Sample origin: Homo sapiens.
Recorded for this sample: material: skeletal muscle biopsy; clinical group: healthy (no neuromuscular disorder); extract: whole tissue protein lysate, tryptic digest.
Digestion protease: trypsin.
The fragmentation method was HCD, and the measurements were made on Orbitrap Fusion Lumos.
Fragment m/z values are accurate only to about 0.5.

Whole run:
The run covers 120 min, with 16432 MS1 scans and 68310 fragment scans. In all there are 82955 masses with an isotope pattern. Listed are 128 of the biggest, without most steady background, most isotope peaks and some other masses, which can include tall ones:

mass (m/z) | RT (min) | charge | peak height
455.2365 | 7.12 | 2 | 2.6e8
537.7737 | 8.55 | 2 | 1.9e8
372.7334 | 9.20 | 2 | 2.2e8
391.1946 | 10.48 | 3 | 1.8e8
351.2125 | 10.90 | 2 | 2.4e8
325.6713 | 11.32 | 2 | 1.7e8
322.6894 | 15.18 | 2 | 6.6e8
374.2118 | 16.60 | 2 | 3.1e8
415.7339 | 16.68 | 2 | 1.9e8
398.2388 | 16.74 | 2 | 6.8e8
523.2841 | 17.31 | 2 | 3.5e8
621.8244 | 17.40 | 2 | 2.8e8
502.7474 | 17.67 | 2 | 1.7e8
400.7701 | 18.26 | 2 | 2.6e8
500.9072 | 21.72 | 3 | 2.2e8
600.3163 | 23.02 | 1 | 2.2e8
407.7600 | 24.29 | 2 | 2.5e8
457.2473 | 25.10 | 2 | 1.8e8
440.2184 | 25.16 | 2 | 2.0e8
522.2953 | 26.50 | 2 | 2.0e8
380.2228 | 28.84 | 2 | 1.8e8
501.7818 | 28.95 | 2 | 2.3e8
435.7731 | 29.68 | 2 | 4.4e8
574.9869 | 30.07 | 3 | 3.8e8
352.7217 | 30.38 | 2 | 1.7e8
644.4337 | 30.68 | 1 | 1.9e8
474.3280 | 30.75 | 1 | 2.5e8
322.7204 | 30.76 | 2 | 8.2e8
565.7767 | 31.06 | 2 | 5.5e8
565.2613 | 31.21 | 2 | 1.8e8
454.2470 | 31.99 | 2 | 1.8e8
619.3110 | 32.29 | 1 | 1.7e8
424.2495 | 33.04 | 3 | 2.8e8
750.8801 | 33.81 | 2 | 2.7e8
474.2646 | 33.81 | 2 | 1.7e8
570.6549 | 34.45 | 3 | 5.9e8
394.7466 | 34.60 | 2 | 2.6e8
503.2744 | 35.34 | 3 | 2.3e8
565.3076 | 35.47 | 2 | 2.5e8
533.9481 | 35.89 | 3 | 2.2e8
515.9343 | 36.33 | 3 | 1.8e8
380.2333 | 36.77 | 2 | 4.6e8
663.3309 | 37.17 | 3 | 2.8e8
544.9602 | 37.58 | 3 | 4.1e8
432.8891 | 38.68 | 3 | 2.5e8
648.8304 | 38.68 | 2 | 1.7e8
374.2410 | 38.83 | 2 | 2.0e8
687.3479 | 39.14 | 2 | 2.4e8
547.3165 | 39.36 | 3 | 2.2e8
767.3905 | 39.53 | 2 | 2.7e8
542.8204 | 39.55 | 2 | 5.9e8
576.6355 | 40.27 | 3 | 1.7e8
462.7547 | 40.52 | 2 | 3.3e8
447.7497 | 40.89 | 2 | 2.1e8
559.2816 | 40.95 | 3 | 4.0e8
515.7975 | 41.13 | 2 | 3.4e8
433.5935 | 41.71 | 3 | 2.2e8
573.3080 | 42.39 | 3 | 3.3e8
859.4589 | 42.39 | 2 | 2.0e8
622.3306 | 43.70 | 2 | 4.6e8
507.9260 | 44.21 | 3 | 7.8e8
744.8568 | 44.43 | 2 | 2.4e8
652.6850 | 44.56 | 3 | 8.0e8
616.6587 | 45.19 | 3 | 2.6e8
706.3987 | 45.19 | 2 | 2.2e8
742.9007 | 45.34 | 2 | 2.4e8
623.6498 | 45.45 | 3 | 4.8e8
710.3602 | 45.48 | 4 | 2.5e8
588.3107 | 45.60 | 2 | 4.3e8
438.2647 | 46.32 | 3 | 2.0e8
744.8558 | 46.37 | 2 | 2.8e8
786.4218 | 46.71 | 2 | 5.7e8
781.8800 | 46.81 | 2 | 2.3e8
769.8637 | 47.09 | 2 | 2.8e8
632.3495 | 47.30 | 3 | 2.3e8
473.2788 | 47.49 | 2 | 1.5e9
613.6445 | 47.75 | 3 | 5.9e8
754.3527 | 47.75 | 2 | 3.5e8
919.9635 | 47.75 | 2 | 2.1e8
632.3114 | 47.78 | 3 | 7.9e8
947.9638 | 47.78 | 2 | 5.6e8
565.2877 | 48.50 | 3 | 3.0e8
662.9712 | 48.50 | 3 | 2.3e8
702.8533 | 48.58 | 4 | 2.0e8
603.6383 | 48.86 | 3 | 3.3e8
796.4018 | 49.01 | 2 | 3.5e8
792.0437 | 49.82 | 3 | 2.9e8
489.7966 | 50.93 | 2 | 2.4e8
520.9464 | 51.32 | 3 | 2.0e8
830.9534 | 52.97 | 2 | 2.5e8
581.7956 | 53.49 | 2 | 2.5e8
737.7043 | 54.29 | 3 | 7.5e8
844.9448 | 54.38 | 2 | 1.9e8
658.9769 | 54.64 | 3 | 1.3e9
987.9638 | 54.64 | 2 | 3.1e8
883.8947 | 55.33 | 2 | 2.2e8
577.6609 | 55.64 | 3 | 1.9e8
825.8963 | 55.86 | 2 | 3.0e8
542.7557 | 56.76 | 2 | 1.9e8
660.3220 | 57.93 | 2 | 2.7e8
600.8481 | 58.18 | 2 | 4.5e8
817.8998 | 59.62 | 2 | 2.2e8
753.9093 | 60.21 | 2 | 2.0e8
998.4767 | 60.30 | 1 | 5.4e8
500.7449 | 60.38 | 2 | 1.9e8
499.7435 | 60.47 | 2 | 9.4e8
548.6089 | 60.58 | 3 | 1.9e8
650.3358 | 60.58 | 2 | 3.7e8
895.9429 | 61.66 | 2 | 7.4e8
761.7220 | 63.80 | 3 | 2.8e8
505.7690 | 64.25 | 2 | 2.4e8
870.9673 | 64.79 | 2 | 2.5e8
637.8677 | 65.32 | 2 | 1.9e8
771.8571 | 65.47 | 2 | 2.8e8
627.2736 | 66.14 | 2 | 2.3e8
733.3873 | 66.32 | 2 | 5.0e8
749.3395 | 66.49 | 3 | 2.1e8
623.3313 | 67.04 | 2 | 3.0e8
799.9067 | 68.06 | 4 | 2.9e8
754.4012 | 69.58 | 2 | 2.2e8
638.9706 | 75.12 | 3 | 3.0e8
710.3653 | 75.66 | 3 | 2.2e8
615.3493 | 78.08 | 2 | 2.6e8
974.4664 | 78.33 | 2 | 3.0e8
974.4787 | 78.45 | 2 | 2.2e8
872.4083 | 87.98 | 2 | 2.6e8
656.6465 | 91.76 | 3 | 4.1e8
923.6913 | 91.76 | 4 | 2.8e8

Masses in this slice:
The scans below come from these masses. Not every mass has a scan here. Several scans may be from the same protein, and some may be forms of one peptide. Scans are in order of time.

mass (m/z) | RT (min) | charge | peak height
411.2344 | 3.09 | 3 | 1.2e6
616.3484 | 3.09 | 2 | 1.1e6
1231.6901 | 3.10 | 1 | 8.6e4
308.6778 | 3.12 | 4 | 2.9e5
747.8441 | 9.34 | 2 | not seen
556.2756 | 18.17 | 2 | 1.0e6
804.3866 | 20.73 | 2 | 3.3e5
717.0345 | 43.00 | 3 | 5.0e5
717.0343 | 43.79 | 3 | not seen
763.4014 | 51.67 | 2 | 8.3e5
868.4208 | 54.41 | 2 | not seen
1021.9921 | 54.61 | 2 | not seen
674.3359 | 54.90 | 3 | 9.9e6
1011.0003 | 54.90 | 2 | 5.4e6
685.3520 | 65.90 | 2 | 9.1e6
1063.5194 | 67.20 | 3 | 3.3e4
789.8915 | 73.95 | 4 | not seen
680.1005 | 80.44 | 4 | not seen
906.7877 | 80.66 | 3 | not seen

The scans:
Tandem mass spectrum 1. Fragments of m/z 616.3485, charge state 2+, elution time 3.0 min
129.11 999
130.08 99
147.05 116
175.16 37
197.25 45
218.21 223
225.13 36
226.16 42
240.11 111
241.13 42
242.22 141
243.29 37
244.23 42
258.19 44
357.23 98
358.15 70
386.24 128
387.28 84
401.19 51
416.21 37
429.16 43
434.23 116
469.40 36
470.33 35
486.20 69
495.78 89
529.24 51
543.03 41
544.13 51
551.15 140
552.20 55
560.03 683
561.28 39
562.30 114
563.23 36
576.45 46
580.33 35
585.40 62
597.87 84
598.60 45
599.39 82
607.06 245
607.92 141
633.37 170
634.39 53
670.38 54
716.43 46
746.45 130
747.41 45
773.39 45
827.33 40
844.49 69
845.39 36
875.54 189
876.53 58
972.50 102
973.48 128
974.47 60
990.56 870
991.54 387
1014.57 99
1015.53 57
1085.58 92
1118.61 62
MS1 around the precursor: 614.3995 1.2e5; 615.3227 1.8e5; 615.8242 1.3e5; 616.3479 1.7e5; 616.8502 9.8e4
Best candidate: IKDELAKSEAK (99%)
From: Myosin-2 (MYH2, Q9UKX2)
Marked peaks: [(129.11, "y(1)-H2O"), (147.05, "y(1)"), (218.21, "y(2)"), (225.13, "b(2)-NH3"), (242.22, "b(2)"), (357.23, "b(3)"), (416.21, "y(4)-H2O"), (434.23, "y(4)"), (486.20, "b(4)"), (495.78, "y(9) 2+"), (560.03, "y(10) 2+"), (562.30, "y(5)"), (563.23, "y(5) 13C"), (599.39, "b(5)"), (633.37, "y(6)"), (634.39, "y(6) 13C"), (670.38, "b(6)"), (746.45, "y(7)"), (747.41, "y(7) 13C"), (875.54, "y(8)"), (876.53, "y(8) 13C"), (972.50, "y(9)-H2O"), (973.48, "y(9)-NH3"), (974.47, "y(9)-NH3 13C"), (990.56, "y(9)"), (991.54, "y(9) 13C"), (1014.57, "b(9)"), (1015.53, "b(9) 13C"), (1085.58, "b(10)"), (1118.61, "y(10)")]

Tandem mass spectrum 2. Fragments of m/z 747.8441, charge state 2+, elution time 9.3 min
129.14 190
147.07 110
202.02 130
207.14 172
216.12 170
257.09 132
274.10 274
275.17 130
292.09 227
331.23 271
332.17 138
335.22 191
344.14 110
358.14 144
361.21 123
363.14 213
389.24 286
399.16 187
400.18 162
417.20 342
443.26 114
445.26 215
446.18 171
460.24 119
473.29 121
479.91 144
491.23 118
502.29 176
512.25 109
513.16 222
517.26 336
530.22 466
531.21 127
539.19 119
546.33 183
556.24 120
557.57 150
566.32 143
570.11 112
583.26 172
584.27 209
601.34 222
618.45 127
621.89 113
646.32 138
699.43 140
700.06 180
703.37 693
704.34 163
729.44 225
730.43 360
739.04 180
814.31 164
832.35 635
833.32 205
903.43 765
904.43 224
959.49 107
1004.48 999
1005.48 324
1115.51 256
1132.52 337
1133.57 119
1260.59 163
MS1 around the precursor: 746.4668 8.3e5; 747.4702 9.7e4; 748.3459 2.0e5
Best candidate: FSGAQTAEGEGAGGGAK (99%)
From: Myosin-2 (MYH2, Q9UKX2)
Marked peaks: [(129.14, "y(1)-H2O"), (147.07, "y(1)"), (207.14, "a(2)"), (257.09, "y(3)-H2O"), (274.10, "b(3)-H2O"), (275.17, "y(3)"), (292.09, "b(3)"), (332.17, "y(4)"), (335.22, "a(4)"), (363.14, "b(4)"), (389.24, "y(5)"), (443.26, "y(6)-NH3 or y(11)-H2O 2+"), (460.24, "y(6)"), (473.29, "b(5)-H2O"), (491.23, "b(5)"), (517.26, "y(7)"), (646.32, "y(8) or b(7)-NH3"), (703.37, "y(9)"), (704.34, "y(9) 13C"), (739.04, "p-H2O 2+"), (832.35, "y(10)"), (833.32, "y(10) 13C"), (903.43, "y(11)"), (904.43, "y(11) 13C"), (1004.48, "y(12)"), (1005.48, "y(12) 13C"), (1115.51, "y(13)-NH3"), (1132.52, "y(13)"), (1133.57, "y(13) 13C"), (1260.59, "y(15)")]

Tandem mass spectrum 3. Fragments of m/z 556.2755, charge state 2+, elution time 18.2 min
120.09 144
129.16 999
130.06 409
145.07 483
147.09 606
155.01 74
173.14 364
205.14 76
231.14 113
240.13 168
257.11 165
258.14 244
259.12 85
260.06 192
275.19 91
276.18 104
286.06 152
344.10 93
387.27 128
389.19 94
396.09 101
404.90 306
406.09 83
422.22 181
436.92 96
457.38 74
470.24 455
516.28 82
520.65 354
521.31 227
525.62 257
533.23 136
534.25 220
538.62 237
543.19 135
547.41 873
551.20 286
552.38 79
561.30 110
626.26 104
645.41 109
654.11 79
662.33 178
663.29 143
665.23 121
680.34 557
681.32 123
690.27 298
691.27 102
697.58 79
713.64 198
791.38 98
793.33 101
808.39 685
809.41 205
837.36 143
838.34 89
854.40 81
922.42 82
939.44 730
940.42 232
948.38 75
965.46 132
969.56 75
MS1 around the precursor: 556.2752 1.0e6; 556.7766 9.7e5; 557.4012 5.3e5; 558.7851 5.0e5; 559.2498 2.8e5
Best candidate: ATMKEEFQK (99%)
From: Myosin-2 (MYH2, Q9UKX2) (or a close relative)
Marked peaks: [(120.09, "imm. F"), (129.16, "y(1)-H2O"), (145.07, "a(2)"), (147.09, "y(1)"), (155.01, "b(2)-H2O"), (173.14, "b(2)"), (257.11, "y(2)-H2O"), (258.14, "y(2)-NH3"), (275.19, "y(2)"), (276.18, "a(3) or y(4) 2+"), (286.06, "b(3)-H2O"), (404.90, "y(6) 2+"), (422.22, "y(3)"), (470.24, "y(7) 2+"), (520.65, "y(8) 2+"), (533.23, "y(4)-H2O or a(5)"), (534.25, "y(4)-NH3"), (543.19, "b(5)-H2O"), (547.41, "p-H2O 2+"), (551.20, "y(4)"), (552.38, "y(4) 13C"), (561.30, "b(5)"), (662.33, "y(5)-H2O or a(6)"), (680.34, "y(5)"), (681.32, "y(5) 13C"), (690.27, "b(6)"), (691.27, "b(6) 13C"), (791.38, "y(6)-NH3"), (808.39, "y(6)"), (809.41, "y(6) 13C"), (837.36, "b(7)"), (838.34, "b(7) 13C"), (922.42, "y(7)-NH3"), (939.44, "y(7)"), (940.42, "y(7) 13C"), (948.38, "b(8)-NH3"), (965.46, "b(8)")]

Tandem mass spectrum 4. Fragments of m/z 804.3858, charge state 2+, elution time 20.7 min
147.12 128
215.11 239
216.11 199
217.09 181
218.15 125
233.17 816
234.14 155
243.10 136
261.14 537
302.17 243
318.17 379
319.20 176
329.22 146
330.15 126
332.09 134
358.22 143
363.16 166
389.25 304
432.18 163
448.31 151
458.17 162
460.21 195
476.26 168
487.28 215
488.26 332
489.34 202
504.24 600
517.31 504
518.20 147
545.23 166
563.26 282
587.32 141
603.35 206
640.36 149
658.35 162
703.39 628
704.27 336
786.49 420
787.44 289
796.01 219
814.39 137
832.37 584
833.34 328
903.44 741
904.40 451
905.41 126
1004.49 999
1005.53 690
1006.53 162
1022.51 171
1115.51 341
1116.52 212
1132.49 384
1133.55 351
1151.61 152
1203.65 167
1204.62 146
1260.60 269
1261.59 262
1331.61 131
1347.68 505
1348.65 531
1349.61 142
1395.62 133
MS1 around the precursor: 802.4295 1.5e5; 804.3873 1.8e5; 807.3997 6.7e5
Compared with scan 2, this peptide measures about 113.08 Da heavier. Shared peaks include scan 2's y(6), y(7), y(9), y(10), y(11), y(12), y(13) and y(15). Moved by the same mass: that scan's b(4) to 476.26 (b(5) here).
Best candidate: LFSGAQTAEGEGAGGGAK (99%)
From: Myosin-2 (MYH2, Q9UKX2)
Marked peaks: [(147.12, "y(1)"), (218.15, "y(2)"), (233.17, "a(2)"), (243.10, "b(2)-H2O"), (261.14, "b(2)"), (332.09, "y(4)"), (389.25, "y(5)"), (448.31, "a(5)"), (458.17, "b(5)-H2O"), (460.21, "y(6)"), (476.26, "b(5)"), (517.31, "y(7)"), (518.20, "y(7) 13C"), (587.32, "b(6)-NH3"), (703.39, "y(9)"), (704.27, "y(9) 13C"), (814.39, "y(10)-H2O"), (832.37, "y(10)"), (833.34, "y(10) 13C"), (903.44, "y(11)"), (904.40, "y(11) 13C"), (1004.49, "y(12)"), (1005.53, "y(12) 13C"), (1132.49, "y(13)"), (1203.65, "y(14)"), (1204.62, "y(14) 13C"), (1260.60, "y(15)"), (1261.59, "y(15) 13C"), (1347.68, "y(16)"), (1348.65, "y(16) 13C")]

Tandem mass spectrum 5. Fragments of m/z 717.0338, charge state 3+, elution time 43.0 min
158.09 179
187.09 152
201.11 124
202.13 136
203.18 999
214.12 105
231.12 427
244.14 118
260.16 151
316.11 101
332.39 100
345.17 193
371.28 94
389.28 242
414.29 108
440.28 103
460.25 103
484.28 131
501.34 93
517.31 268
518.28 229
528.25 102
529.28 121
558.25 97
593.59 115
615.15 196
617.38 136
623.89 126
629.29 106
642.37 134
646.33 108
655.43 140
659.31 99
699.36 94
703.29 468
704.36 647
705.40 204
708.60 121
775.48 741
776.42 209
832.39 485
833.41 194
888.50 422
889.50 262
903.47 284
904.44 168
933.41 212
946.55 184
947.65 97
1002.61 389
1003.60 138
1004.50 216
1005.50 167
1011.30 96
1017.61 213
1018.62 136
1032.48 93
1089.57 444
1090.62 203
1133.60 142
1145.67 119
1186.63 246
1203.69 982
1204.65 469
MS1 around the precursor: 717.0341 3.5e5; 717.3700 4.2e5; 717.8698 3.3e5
Against scan 4, the neutral mass is about 541.32 Da heavier. Shared peaks include scan 4's y(5), y(6), y(7), y(9), y(10), y(11), y(12) and y(14). Moved by the same mass: that scan's b(5) to 1017.61 (b(10) here).
Best candidate: KTLAQLFSGAQTAEGEGAGGGAK (99%)
From: Myosin-2 (MYH2, Q9UKX2)
Marked peaks: [(202.13, "a(2)"), (231.12, "y(6) 2+"), (371.28, "y(5)-H2O"), (389.28, "y(5)"), (414.29, "b(4)"), (460.25, "y(6)"), (517.31, "y(7)"), (623.89, "b(12) 2+"), (629.29, "y(8)-NH3"), (646.33, "y(8)"), (655.43, "b(6)"), (659.31, "b(13) 2+"), (703.29, "y(9)"), (832.39, "y(10)"), (833.41, "y(10) 13C"), (903.47, "y(11)"), (904.44, "y(11) 13C"), (946.55, "b(9)"), (947.65, "b(9) 13C"), (1004.50, "y(12)"), (1005.50, "y(12) 13C"), (1011.30, "y(22) 2+"), (1017.61, "b(10)"), (1018.62, "b(10) 13C"), (1145.67, "b(11)"), (1203.69, "y(14)"), (1204.65, "y(14) 13C")]

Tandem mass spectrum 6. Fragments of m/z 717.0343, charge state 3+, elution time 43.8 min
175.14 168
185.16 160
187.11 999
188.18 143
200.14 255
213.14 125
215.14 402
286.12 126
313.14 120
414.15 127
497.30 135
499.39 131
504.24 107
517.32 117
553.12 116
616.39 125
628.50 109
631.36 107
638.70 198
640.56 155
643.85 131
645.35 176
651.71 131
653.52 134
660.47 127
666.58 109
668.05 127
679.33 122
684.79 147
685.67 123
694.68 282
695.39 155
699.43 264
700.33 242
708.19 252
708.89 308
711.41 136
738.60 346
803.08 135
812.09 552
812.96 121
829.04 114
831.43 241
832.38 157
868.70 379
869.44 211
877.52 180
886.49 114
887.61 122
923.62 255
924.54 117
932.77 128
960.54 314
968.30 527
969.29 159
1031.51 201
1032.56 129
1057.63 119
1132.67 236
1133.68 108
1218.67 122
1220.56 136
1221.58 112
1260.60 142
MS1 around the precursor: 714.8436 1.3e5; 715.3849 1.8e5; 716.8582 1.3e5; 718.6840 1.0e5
Best candidate: TLAQLFSGAQTAEGEGAGGGAKK (99%)
From: Myosin-2 (MYH2, Q9UKX2)
Marked peaks: [(187.11, "a(2)"), (215.14, "b(2)"), (286.12, "b(3)"), (414.15, "b(4)"), (517.32, "y(6)"), (645.35, "y(8)"), (666.58, "y(15) 2+"), (679.33, "b(14)-H2O 2+"), (738.60, "y(17) 2+"), (803.08, "y(18)-H2O 2+"), (812.09, "y(18) 2+"), (831.43, "y(10)"), (832.38, "y(10) 13C"), (868.70, "y(19) 2+"), (923.62, "y(20)-H2O 2+"), (932.77, "y(20) 2+"), (960.54, "y(11)"), (968.30, "y(21) 2+"), (1031.51, "y(12)"), (1032.56, "y(12) 13C"), (1132.67, "y(13)"), (1133.68, "y(13) 13C"), (1260.60, "y(14)")]

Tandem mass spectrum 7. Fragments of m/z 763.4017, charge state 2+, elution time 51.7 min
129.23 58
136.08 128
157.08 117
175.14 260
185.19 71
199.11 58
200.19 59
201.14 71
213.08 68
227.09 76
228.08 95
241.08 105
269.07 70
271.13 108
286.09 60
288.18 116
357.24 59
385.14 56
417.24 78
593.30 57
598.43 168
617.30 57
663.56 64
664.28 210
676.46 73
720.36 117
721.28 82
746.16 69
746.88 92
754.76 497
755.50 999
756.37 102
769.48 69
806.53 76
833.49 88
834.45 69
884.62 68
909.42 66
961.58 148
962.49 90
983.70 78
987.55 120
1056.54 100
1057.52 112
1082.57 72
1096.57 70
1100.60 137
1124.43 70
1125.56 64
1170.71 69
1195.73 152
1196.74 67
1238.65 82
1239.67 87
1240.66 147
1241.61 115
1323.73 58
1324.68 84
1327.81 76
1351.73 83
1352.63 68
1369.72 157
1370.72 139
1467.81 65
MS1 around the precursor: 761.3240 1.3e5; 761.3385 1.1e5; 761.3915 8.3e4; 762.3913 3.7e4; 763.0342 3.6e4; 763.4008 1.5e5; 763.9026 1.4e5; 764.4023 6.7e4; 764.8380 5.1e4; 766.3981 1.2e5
Best candidate: REAIFCIQYNIR (90%)
From: Myosin-2 (MYH2, Q9UKX2)
Marked peaks: [(129.23, "a(1)"), (136.08, "imm. Y"), (157.08, "y(1)-H2O"), (175.14, "y(1)"), (269.07, "b(2)-NH3"), (271.13, "y(2)-NH3"), (286.09, "b(2)"), (288.18, "y(2)"), (357.24, "b(3)"), (385.14, "y(3)-NH3"), (417.24, "b(7) 2+"), (617.30, "b(5)"), (720.36, "b(6)"), (754.76, "p-H2O 2+"), (806.53, "y(6)"), (833.49, "b(7)"), (909.42, "y(7)"), (961.58, "b(8)"), (962.49, "b(8) 13C"), (1056.54, "y(8)"), (1096.57, "a(9)"), (1124.43, "b(9)"), (1238.65, "b(10)"), (1240.66, "y(10)"), (1241.61, "y(10) 13C"), (1323.73, "a(11)"), (1351.73, "b(11)"), (1369.72, "y(11)"), (1370.72, "y(11) 13C")]

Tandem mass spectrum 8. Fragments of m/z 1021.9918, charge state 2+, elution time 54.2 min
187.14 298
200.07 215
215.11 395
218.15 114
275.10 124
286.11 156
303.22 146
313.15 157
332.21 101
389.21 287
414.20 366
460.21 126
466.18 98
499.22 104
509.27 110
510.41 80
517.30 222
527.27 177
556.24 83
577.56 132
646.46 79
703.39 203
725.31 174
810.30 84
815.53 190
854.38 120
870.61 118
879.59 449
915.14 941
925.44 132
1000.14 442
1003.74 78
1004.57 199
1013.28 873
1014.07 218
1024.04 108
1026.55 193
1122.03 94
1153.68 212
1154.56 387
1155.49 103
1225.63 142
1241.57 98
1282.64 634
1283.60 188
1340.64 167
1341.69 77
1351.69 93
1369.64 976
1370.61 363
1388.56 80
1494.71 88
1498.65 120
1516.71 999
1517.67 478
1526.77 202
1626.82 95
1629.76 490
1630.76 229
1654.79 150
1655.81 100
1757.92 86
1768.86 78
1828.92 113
Against scan 5, the neutral mass is about 106.11 Da lighter. The peaks in common include scan 5's y(5), y(6), y(7) and y(9).
Best candidate: TLAQLFSGAQTAEGEGAGGGAK, carrying a sodium ion in place of a proton (+21.982 Da) at an undetermined site (90%)
From: Myosin-2 (MYH2, Q9UKX2)
Marked peaks: [(187.14, "a(2)"), (215.11, "b(2)"), (218.15, "y(2)"), (275.10, "y(3)"), (286.11, "b(3)"), (332.21, "y(4)"), (389.21, "y(5)"), (414.20, "b(4)"), (460.21, "y(6)"), (499.22, "y(7)-H2O or a(5)"), (509.27, "b(5)-H2O"), (517.30, "y(7)"), (527.27, "b(5)"), (703.39, "y(9)"), (815.53, "y(18) 2+"), (854.38, "y(10)"), (870.61, "y(19)-H2O 2+"), (879.59, "y(19) 2+"), (915.14, "y(20) 2+"), (925.44, "y(11)"), (1013.28, "p-H2O 2+"), (1026.55, "y(12)"), (1154.56, "y(13)"), (1155.49, "y(13) 13C"), (1225.63, "y(14)"), (1282.64, "y(15)"), (1283.60, "y(15) 13C"), (1340.64, "b(13)"), (1341.69, "b(13) 13C"), (1351.69, "y(16)-H2O"), (1369.64, "y(16)"), (1370.61, "y(16) 13C"), (1498.65, "y(17)-H2O"), (1516.71, "y(17)"), (1517.67, "y(17) 13C"), (1526.77, "b(15)"), (1626.82, "a(17)"), (1629.76, "y(18)"), (1630.76, "y(18) 13C"), (1654.79, "b(17)"), (1655.81, "b(17) 13C"), (1757.92, "y(19)"), (1768.86, "b(19)"), (1828.92, "y(20)")]

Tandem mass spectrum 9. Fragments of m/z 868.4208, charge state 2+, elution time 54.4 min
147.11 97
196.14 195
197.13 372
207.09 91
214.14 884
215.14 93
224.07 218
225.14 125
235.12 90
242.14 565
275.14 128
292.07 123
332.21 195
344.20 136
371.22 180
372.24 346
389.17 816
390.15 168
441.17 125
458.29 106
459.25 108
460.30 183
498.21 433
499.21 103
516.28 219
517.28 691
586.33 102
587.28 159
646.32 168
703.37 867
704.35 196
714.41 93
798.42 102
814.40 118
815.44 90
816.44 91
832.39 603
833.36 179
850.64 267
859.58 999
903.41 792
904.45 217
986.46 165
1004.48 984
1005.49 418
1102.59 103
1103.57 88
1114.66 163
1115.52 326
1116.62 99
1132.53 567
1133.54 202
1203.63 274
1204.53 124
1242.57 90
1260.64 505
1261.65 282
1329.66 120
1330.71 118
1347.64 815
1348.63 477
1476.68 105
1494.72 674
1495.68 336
Relative to scan 4, the neutral mass is about 128.07 Da heavier. The peaks in common include scan 4's y(9), y(10), y(11), y(12), y(13), y(14), y(15) and y(16).
Best candidate: QLFSGAQTAEGEGAGGGAK (90%)
From: Myosin-2 (MYH2, Q9UKX2)
Marked peaks: [(147.11, "y(1)"), (214.14, "a(2)"), (224.07, "b(2)-H2O"), (242.14, "b(2)"), (275.14, "y(3)"), (332.21, "y(4)"), (371.22, "b(3)-H2O or y(5)-H2O"), (372.24, "b(3)-NH3 or y(5)-NH3"), (389.17, "y(5) or b(3)"), (458.29, "b(4)-H2O"), (459.25, "b(4)-NH3"), (460.30, "y(6)"), (516.28, "b(5)-NH3"), (517.28, "y(7)"), (586.33, "b(6)-H2O"), (587.28, "b(6)-NH3"), (646.32, "y(8)"), (703.37, "y(9)"), (714.41, "b(7)-H2O"), (814.40, "y(10)-H2O"), (816.44, "b(8)-NH3"), (832.39, "y(10)"), (859.58, "p-H2O 2+"), (903.41, "y(11)"), (986.46, "y(12)-H2O"), (1004.48, "y(12)"), (1005.49, "y(12) 13C"), (1115.52, "y(13)-NH3"), (1116.62, "y(13)-NH3 13C"), (1132.53, "y(13)"), (1133.54, "y(13) 13C"), (1203.63, "y(14)"), (1204.53, "y(14) 13C"), (1242.57, "y(15)-H2O"), (1260.64, "y(15)"), (1261.65, "y(15) 13C"), (1329.66, "b(14)-H2O or y(16)-H2O"), (1347.64, "y(16)"), (1348.63, "y(16) 13C"), (1476.68, "y(17)-H2O"), (1494.72, "y(17)"), (1495.68, "y(17) 13C")]

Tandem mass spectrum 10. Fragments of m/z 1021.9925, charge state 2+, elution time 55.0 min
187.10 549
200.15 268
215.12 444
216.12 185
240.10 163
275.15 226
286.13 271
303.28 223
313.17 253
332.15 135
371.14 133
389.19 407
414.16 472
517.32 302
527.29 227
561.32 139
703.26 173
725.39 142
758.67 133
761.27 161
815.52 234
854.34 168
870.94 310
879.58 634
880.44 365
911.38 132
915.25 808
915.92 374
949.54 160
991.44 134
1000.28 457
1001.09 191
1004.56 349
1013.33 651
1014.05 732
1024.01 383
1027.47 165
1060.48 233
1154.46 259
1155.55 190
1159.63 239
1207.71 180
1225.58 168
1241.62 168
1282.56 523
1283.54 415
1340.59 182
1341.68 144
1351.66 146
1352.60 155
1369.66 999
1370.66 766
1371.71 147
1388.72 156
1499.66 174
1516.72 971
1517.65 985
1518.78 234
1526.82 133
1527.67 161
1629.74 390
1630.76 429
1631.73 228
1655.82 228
Same precursor as scan 8. Shared peaks include scan 8's y(14), y(15), y(16), y(17), y(18), y(18) 2+, y(19) 2+ and y(20) 2+.
Best candidate: TLAQLFSGAQTAEGEGAGGGAK and a sodium ion in place of a proton (+21.982 Da), position not fixed by the fragments (90%)
From: Myosin-2 (MYH2, Q9UKX2)
Marked peaks: [(187.10, "a(2)"), (200.15, "y(2)-H2O"), (215.12, "b(2)"), (275.15, "y(3)"), (286.13, "b(3)"), (332.15, "y(4)"), (371.14, "y(5)-H2O"), (389.19, "y(5)"), (414.16, "b(4)"), (517.32, "y(7)"), (527.29, "b(5)"), (703.26, "y(9)"), (761.27, "b(7)"), (815.52, "y(18) 2+"), (854.34, "y(10)"), (879.58, "y(19) 2+"), (915.25, "y(20) 2+"), (1013.33, "p-H2O 2+"), (1154.46, "y(13)"), (1155.55, "y(13) 13C"), (1225.58, "y(14)"), (1282.56, "y(15)"), (1283.54, "y(15) 13C"), (1340.59, "b(13)"), (1341.68, "b(13) 13C"), (1351.66, "y(16)-H2O"), (1352.60, "y(16)-NH3"), (1369.66, "y(16)"), (1370.66, "y(16) 13C"), (1499.66, "y(17)-NH3"), (1516.72, "y(17)"), (1517.65, "y(17) 13C"), (1526.82, "b(15)"), (1629.74, "y(18)"), (1630.76, "y(18) 13C")]

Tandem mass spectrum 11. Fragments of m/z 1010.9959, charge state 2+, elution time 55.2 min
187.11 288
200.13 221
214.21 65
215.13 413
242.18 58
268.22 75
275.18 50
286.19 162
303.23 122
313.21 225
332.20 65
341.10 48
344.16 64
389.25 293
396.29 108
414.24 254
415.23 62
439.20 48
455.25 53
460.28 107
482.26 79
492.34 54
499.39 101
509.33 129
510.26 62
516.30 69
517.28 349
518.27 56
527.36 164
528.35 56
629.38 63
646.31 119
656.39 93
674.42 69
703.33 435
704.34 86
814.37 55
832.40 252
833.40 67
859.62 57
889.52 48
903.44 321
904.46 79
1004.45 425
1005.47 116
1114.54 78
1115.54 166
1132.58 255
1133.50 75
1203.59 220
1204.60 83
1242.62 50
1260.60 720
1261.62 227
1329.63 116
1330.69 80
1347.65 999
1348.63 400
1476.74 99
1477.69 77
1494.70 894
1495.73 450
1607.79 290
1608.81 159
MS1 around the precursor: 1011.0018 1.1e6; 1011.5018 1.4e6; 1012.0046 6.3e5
Compared with scan 8, this peptide measures about 21.99 Da lighter. Shared peaks include scan 8's b(4), b(5), y(3), y(4), y(5), y(6), y(7) and y(9). Moved by the same mass: scan 8's y(10) to 832.40, y(11) to 903.44, y(12) to 1004.45, y(13) to 1132.58, y(14) to 1203.59.
Best candidate: TLAQLFSGAQTAEGEGAGGGAK (99%)
From: Myosin-2 (MYH2, Q9UKX2)
Marked peaks: [(187.11, "a(2)"), (200.13, "y(2)-H2O"), (215.13, "b(2)"), (268.22, "b(3)-H2O"), (275.18, "y(3)"), (286.19, "b(3)"), (332.20, "y(4)"), (389.25, "y(5)"), (396.29, "b(4)-H2O"), (414.24, "b(4)"), (415.23, "b(4) 13C"), (460.28, "y(6)"), (499.39, "a(5)"), (509.33, "b(5)-H2O"), (517.28, "y(7)"), (518.27, "y(7) 13C"), (527.36, "b(5)"), (528.35, "b(5) 13C"), (629.38, "y(8)-NH3"), (646.31, "y(8)"), (656.39, "b(6)-H2O"), (674.42, "b(6)"), (703.33, "y(9)"), (704.34, "y(9) 13C"), (814.37, "y(10)-H2O"), (832.40, "y(10)"), (833.40, "y(10) 13C"), (859.62, "y(19)-H2O 2+"), (889.52, "b(9)"), (903.44, "y(11)"), (904.46, "y(11) 13C"), (1004.45, "y(12)"), (1005.47, "y(12) 13C"), (1114.54, "y(13)-H2O"), (1115.54, "y(13)-NH3"), (1132.58, "y(13)"), (1133.50, "y(13) 13C"), (1203.59, "y(14)"), (1204.60, "y(14) 13C"), (1242.62, "y(15)-H2O"), (1260.60, "y(15)"), (1261.62, "y(15) 13C"), (1329.63, "y(16)-H2O"), (1330.69, "y(16)-H2O 13C"), (1347.65, "y(16)"), (1348.63, "y(16) 13C"), (1476.74, "a(15) or y(17)-H2O"), (1494.70, "y(17)"), (1495.73, "y(17) 13C"), (1607.79, "y(18)"), (1608.81, "y(18) 13C")]

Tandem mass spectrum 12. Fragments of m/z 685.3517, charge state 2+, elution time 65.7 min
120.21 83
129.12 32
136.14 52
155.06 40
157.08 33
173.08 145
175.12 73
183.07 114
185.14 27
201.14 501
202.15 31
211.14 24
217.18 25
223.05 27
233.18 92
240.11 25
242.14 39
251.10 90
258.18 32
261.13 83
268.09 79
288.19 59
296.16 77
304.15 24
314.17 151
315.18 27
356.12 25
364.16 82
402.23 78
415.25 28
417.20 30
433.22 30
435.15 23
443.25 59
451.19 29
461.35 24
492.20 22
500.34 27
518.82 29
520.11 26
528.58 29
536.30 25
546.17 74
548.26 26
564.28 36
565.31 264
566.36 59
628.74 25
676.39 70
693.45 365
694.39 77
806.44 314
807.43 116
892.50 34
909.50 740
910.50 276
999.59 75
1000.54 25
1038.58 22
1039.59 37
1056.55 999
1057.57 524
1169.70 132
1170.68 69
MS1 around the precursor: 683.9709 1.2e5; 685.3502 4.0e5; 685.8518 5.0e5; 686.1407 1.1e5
Compared with scan 7, the neutral mass is about 156.10 Da lighter. Shared peaks include that scan's y(1), y(2), y(6), y(7) and y(8). Shifted by that mass: that scan's b(3) to 201.14 (b(2) here), b(5) to 461.35 (b(4) here), b(6) to 564.28 (b(5) here).
Best candidate: EAIFCIQYNIR (90%)
From: Myosin-2 (MYH2, Q9UKX2)
Marked peaks: [(120.21, "imm. F"), (136.14, "imm. Y"), (157.08, "y(1)-H2O"), (173.08, "a(2)"), (175.12, "y(1)"), (183.07, "b(2)-H2O"), (201.14, "b(2)"), (288.19, "y(2)"), (296.16, "b(3)-H2O"), (314.17, "b(3)"), (402.23, "y(3)"), (433.22, "a(4)"), (443.25, "b(4)-H2O"), (461.35, "b(4)"), (536.30, "a(5)"), (546.17, "b(5)-H2O"), (548.26, "y(4)-NH3"), (564.28, "b(5)"), (565.31, "y(4)"), (566.36, "y(4) 13C"), (693.45, "y(5)"), (694.39, "y(5) 13C"), (806.44, "y(6)"), (807.43, "y(6) 13C"), (892.50, "y(7)-NH3"), (909.50, "y(7)"), (910.50, "y(7) 13C"), (1038.58, "y(8)-H2O"), (1039.59, "y(8)-NH3"), (1056.55, "y(8)"), (1057.57, "y(8) 13C"), (1169.70, "y(9)"), (1170.68, "y(9) 13C")]

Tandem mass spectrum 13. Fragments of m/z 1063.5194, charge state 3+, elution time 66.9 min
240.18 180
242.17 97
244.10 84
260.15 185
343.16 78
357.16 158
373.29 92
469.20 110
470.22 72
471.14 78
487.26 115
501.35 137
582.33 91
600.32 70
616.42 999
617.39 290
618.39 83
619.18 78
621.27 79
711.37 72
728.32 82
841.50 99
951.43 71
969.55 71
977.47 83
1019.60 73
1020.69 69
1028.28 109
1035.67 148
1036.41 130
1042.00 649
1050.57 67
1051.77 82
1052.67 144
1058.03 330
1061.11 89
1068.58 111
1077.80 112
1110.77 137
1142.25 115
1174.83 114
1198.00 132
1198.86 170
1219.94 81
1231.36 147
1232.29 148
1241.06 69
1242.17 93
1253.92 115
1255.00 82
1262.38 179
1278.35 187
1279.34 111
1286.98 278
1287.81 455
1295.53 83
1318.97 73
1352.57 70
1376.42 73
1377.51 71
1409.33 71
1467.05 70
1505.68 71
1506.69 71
Best candidate: EKNDLQLQVQAEAEGLADAEERC[+31.9898]DQLIK (35%)
From: Myosin-2 (MYH2, Q9UKX2), if the peptide is right
Marked peaks: [(240.18, "b(2)-H2O"), (242.17, "y(2)-H2O"), (244.10, "b(4) 2+"), (260.15, "y(2)"), (373.29, "y(3)"), (469.20, "b(4)-H2O"), (487.26, "b(4)"), (501.35, "y(4)"), (582.33, "b(5)-H2O"), (600.32, "b(5)"), (616.42, "y(5)"), (617.39, "y(5) 13C"), (711.37, "b(6)-NH3"), (728.32, "b(6)"), (841.50, "b(7)"), (951.43, "b(8)-H2O"), (969.55, "b(8)"), (977.47, "b(18) 2+ or b(26) 3+"), (1019.60, "y(8)-NH3"), (1036.41, "y(8)"), (1050.57, "b(9)-H2O"), (1061.11, "y(19) 2+"), (1068.58, "b(9)"), (1110.77, "y(20) 2+"), (1174.83, "y(21) 2+"), (1219.94, "b(22) 2+"), (1231.36, "y(22) 2+"), (1295.53, "y(23) 2+"), (1409.33, "y(25) 2+")]

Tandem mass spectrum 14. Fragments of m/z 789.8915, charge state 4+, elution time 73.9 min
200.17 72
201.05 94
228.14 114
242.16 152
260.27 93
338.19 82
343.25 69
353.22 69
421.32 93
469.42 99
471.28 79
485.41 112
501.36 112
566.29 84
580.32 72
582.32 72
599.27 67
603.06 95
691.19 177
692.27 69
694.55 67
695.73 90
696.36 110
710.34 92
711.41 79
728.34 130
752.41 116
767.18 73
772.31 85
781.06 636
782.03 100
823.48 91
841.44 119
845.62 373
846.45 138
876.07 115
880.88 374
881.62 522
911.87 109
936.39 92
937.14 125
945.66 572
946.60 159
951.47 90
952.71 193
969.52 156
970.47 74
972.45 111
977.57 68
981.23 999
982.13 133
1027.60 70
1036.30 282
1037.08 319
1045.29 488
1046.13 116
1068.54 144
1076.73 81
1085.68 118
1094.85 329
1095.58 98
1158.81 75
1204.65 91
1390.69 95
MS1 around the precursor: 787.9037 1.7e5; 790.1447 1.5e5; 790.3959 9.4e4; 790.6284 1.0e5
Best candidate: EKNDLQLQVQAEAEGLADAEERCDQLIK (90%)
From: Myosin-2 (MYH2, Q9UKX2)
Marked peaks: [(242.16, "y(2)-H2O"), (260.27, "y(2)"), (421.32, "b(7) 2+"), (485.41, "b(8) 2+"), (501.36, "y(4)"), (582.32, "b(5)-H2O"), (603.06, "y(10) 2+"), (695.73, "y(12) 2+"), (710.34, "b(6)-H2O"), (728.34, "b(6)"), (752.41, "y(13) 2+"), (781.06, "y(14) 2+"), (823.48, "b(7)-H2O"), (841.44, "b(7)"), (845.62, "y(15) 2+"), (880.88, "y(16) 2+"), (936.39, "y(17)-H2O 2+"), (945.66, "y(17) 2+"), (951.47, "b(8)-H2O"), (969.52, "b(8)"), (970.47, "b(8) 13C"), (981.23, "y(18) 2+"), (1045.29, "y(19) 2+"), (1068.54, "b(9)"), (1085.68, "y(20)-H2O 2+"), (1094.85, "y(20) 2+"), (1158.81, "y(21) 2+"), (1204.65, "y(10)"), (1390.69, "y(12)")]

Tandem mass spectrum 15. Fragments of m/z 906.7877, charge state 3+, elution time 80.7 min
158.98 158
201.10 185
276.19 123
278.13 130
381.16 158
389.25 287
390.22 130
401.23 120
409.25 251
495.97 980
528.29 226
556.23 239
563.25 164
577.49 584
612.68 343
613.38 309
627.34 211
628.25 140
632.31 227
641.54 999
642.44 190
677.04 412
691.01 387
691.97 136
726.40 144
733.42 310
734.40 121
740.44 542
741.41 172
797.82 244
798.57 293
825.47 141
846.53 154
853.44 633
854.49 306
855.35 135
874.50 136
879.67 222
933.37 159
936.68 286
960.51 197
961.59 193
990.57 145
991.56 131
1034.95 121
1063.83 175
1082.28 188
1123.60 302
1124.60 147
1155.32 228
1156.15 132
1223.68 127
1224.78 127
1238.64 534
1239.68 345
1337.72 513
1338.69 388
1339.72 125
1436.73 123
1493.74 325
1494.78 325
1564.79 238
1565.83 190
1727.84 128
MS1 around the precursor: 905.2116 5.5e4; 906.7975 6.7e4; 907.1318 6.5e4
Best candidate: AEAHFALIHYAGVVDYN[Deamidated]ITGWLEK (70%); AEAHFALIHYAGVVDYNITGWLEK at M+1 (15%)
From: Myosin-2 (MYH2, Q9UKX2)
Marked peaks (best match): [(158.98, "imm. W"), (201.10, "b(2)"), (276.19, "y(2)"), (389.25, "y(3)"), (409.25, "b(4)"), (495.97, "b(9) 2+"), (528.29, "a(5)"), (556.23, "b(5)"), (577.49, "b(10) 2+"), (612.68, "b(11) 2+"), (627.34, "b(6)"), (632.31, "y(5)"), (641.54, "b(12) 2+"), (691.01, "b(13) 2+"), (733.42, "y(6)"), (734.40, "y(6) 13C"), (740.44, "b(7) or b(14) 2+"), (797.82, "b(15) 2+"), (825.47, "a(8)"), (846.53, "y(7)"), (853.44, "b(8)"), (854.49, "b(8) 13C"), (879.67, "b(16) 2+"), (933.37, "y(16) 2+"), (990.57, "b(9)"), (1034.95, "b(19)-H2O 2+"), (1082.28, "y(19) 2+"), (1124.60, "y(9)"), (1338.69, "y(11)"), (1339.72, "y(11) 13C"), (1494.78, "y(13)")]

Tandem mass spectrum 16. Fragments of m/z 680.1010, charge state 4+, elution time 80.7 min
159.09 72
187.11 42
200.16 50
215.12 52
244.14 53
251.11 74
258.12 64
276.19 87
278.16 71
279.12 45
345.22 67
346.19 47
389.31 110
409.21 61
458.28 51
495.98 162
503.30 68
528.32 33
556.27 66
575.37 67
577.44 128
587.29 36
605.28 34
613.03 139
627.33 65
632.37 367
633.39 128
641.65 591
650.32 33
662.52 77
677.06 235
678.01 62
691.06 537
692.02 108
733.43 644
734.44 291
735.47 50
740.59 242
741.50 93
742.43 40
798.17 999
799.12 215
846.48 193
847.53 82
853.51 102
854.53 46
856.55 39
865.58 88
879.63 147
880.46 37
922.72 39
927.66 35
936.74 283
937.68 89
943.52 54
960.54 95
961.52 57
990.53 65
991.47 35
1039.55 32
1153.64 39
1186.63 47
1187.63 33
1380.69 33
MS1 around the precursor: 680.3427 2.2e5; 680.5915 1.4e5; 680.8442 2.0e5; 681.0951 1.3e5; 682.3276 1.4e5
Best candidate: AEAHFALIHYAGVVDYNITGWLEK (99%)
From: Myosin-2 (MYH2, Q9UKX2)
Marked peaks: [(159.09, "imm. W"), (244.14, "a(3)"), (258.12, "y(2)-H2O"), (276.19, "y(2)"), (389.31, "y(3)"), (409.21, "b(4)"), (495.98, "b(9) 2+"), (528.32, "a(5)"), (556.27, "b(5)"), (575.37, "y(4)"), (577.44, "b(10) 2+"), (613.03, "b(11) 2+"), (627.33, "b(6)"), (632.37, "y(5)"), (633.39, "y(5) 13C"), (641.65, "b(12) 2+"), (691.06, "b(13) 2+"), (733.43, "y(6)"), (734.44, "y(6) 13C"), (740.59, "b(14) 2+"), (798.17, "b(15) 2+"), (846.48, "y(7)"), (847.53, "y(7) 13C"), (853.51, "b(8)"), (854.53, "b(8) 13C"), (879.63, "b(16) 2+"), (927.66, "b(17)-H2O 2+"), (936.74, "b(17) 2+"), (943.52, "y(8)-NH3"), (960.54, "y(8)"), (961.52, "y(8) 13C"), (990.53, "b(9)"), (991.47, "b(9) 13C"), (1153.64, "b(10)"), (1380.69, "b(13)")]

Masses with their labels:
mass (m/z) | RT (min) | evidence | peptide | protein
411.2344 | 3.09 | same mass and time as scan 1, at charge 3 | IKDELAKSEAK | MYH2
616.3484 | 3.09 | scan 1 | IKDELAKSEAK | MYH2
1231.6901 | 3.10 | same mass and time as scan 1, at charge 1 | IKDELAKSEAK | MYH2
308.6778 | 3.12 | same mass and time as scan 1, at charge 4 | IKDELAKSEAK | MYH2
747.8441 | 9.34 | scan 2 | FSGAQTAEGEGAGGGAK | MYH2
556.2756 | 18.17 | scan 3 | ATMKEEFQK | MYH2 (or a close relative)
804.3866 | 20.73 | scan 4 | LFSGAQTAEGEGAGGGAK | MYH2
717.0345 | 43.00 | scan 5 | KTLAQLFSGAQTAEGEGAGGGAK | MYH2
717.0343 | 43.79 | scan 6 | TLAQLFSGAQTAEGEGAGGGAKK | MYH2
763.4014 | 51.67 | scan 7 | REAIFCIQYNIR | MYH2
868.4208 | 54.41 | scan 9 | QLFSGAQTAEGEGAGGGAK | MYH2
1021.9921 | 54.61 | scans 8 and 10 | TLAQLFSGAQTAEGEGAGGGAK, carrying a sodium ion in place of a proton (+21.982 Da) at an undetermined site | MYH2
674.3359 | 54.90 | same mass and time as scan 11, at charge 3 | TLAQLFSGAQTAEGEGAGGGAK | MYH2
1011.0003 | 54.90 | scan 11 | TLAQLFSGAQTAEGEGAGGGAK | MYH2
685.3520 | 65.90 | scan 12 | EAIFCIQYNIR | MYH2
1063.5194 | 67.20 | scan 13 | EKNDLQLQVQAEAEGLADAEERC[+31.9898]DQLIK (only a guess) | MYH2, if the peptide is right
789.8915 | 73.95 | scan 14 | EKNDLQLQVQAEAEGLADAEERCDQLIK | MYH2
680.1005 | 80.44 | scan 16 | AEAHFALIHYAGVVDYNITGWLEK | MYH2
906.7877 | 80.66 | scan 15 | AEAHFALIHYAGVVDYN[Deamidated]ITGWLEK (uncertain) | MYH2

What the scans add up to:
- Scans 1, 2, 3, 4, 5, 6, 7, 8, 9, 10, 11, 12, 14, 15 and 16: 12 peptides of Myosin-2 (MYH2, Q9UKX2). These scans cover residues 576-599, 618-641, 814-825, 856-875 and 889-916 of its 1941 residues. 1 of the peptides could also come from a close relative. Scan 13 may belong here too.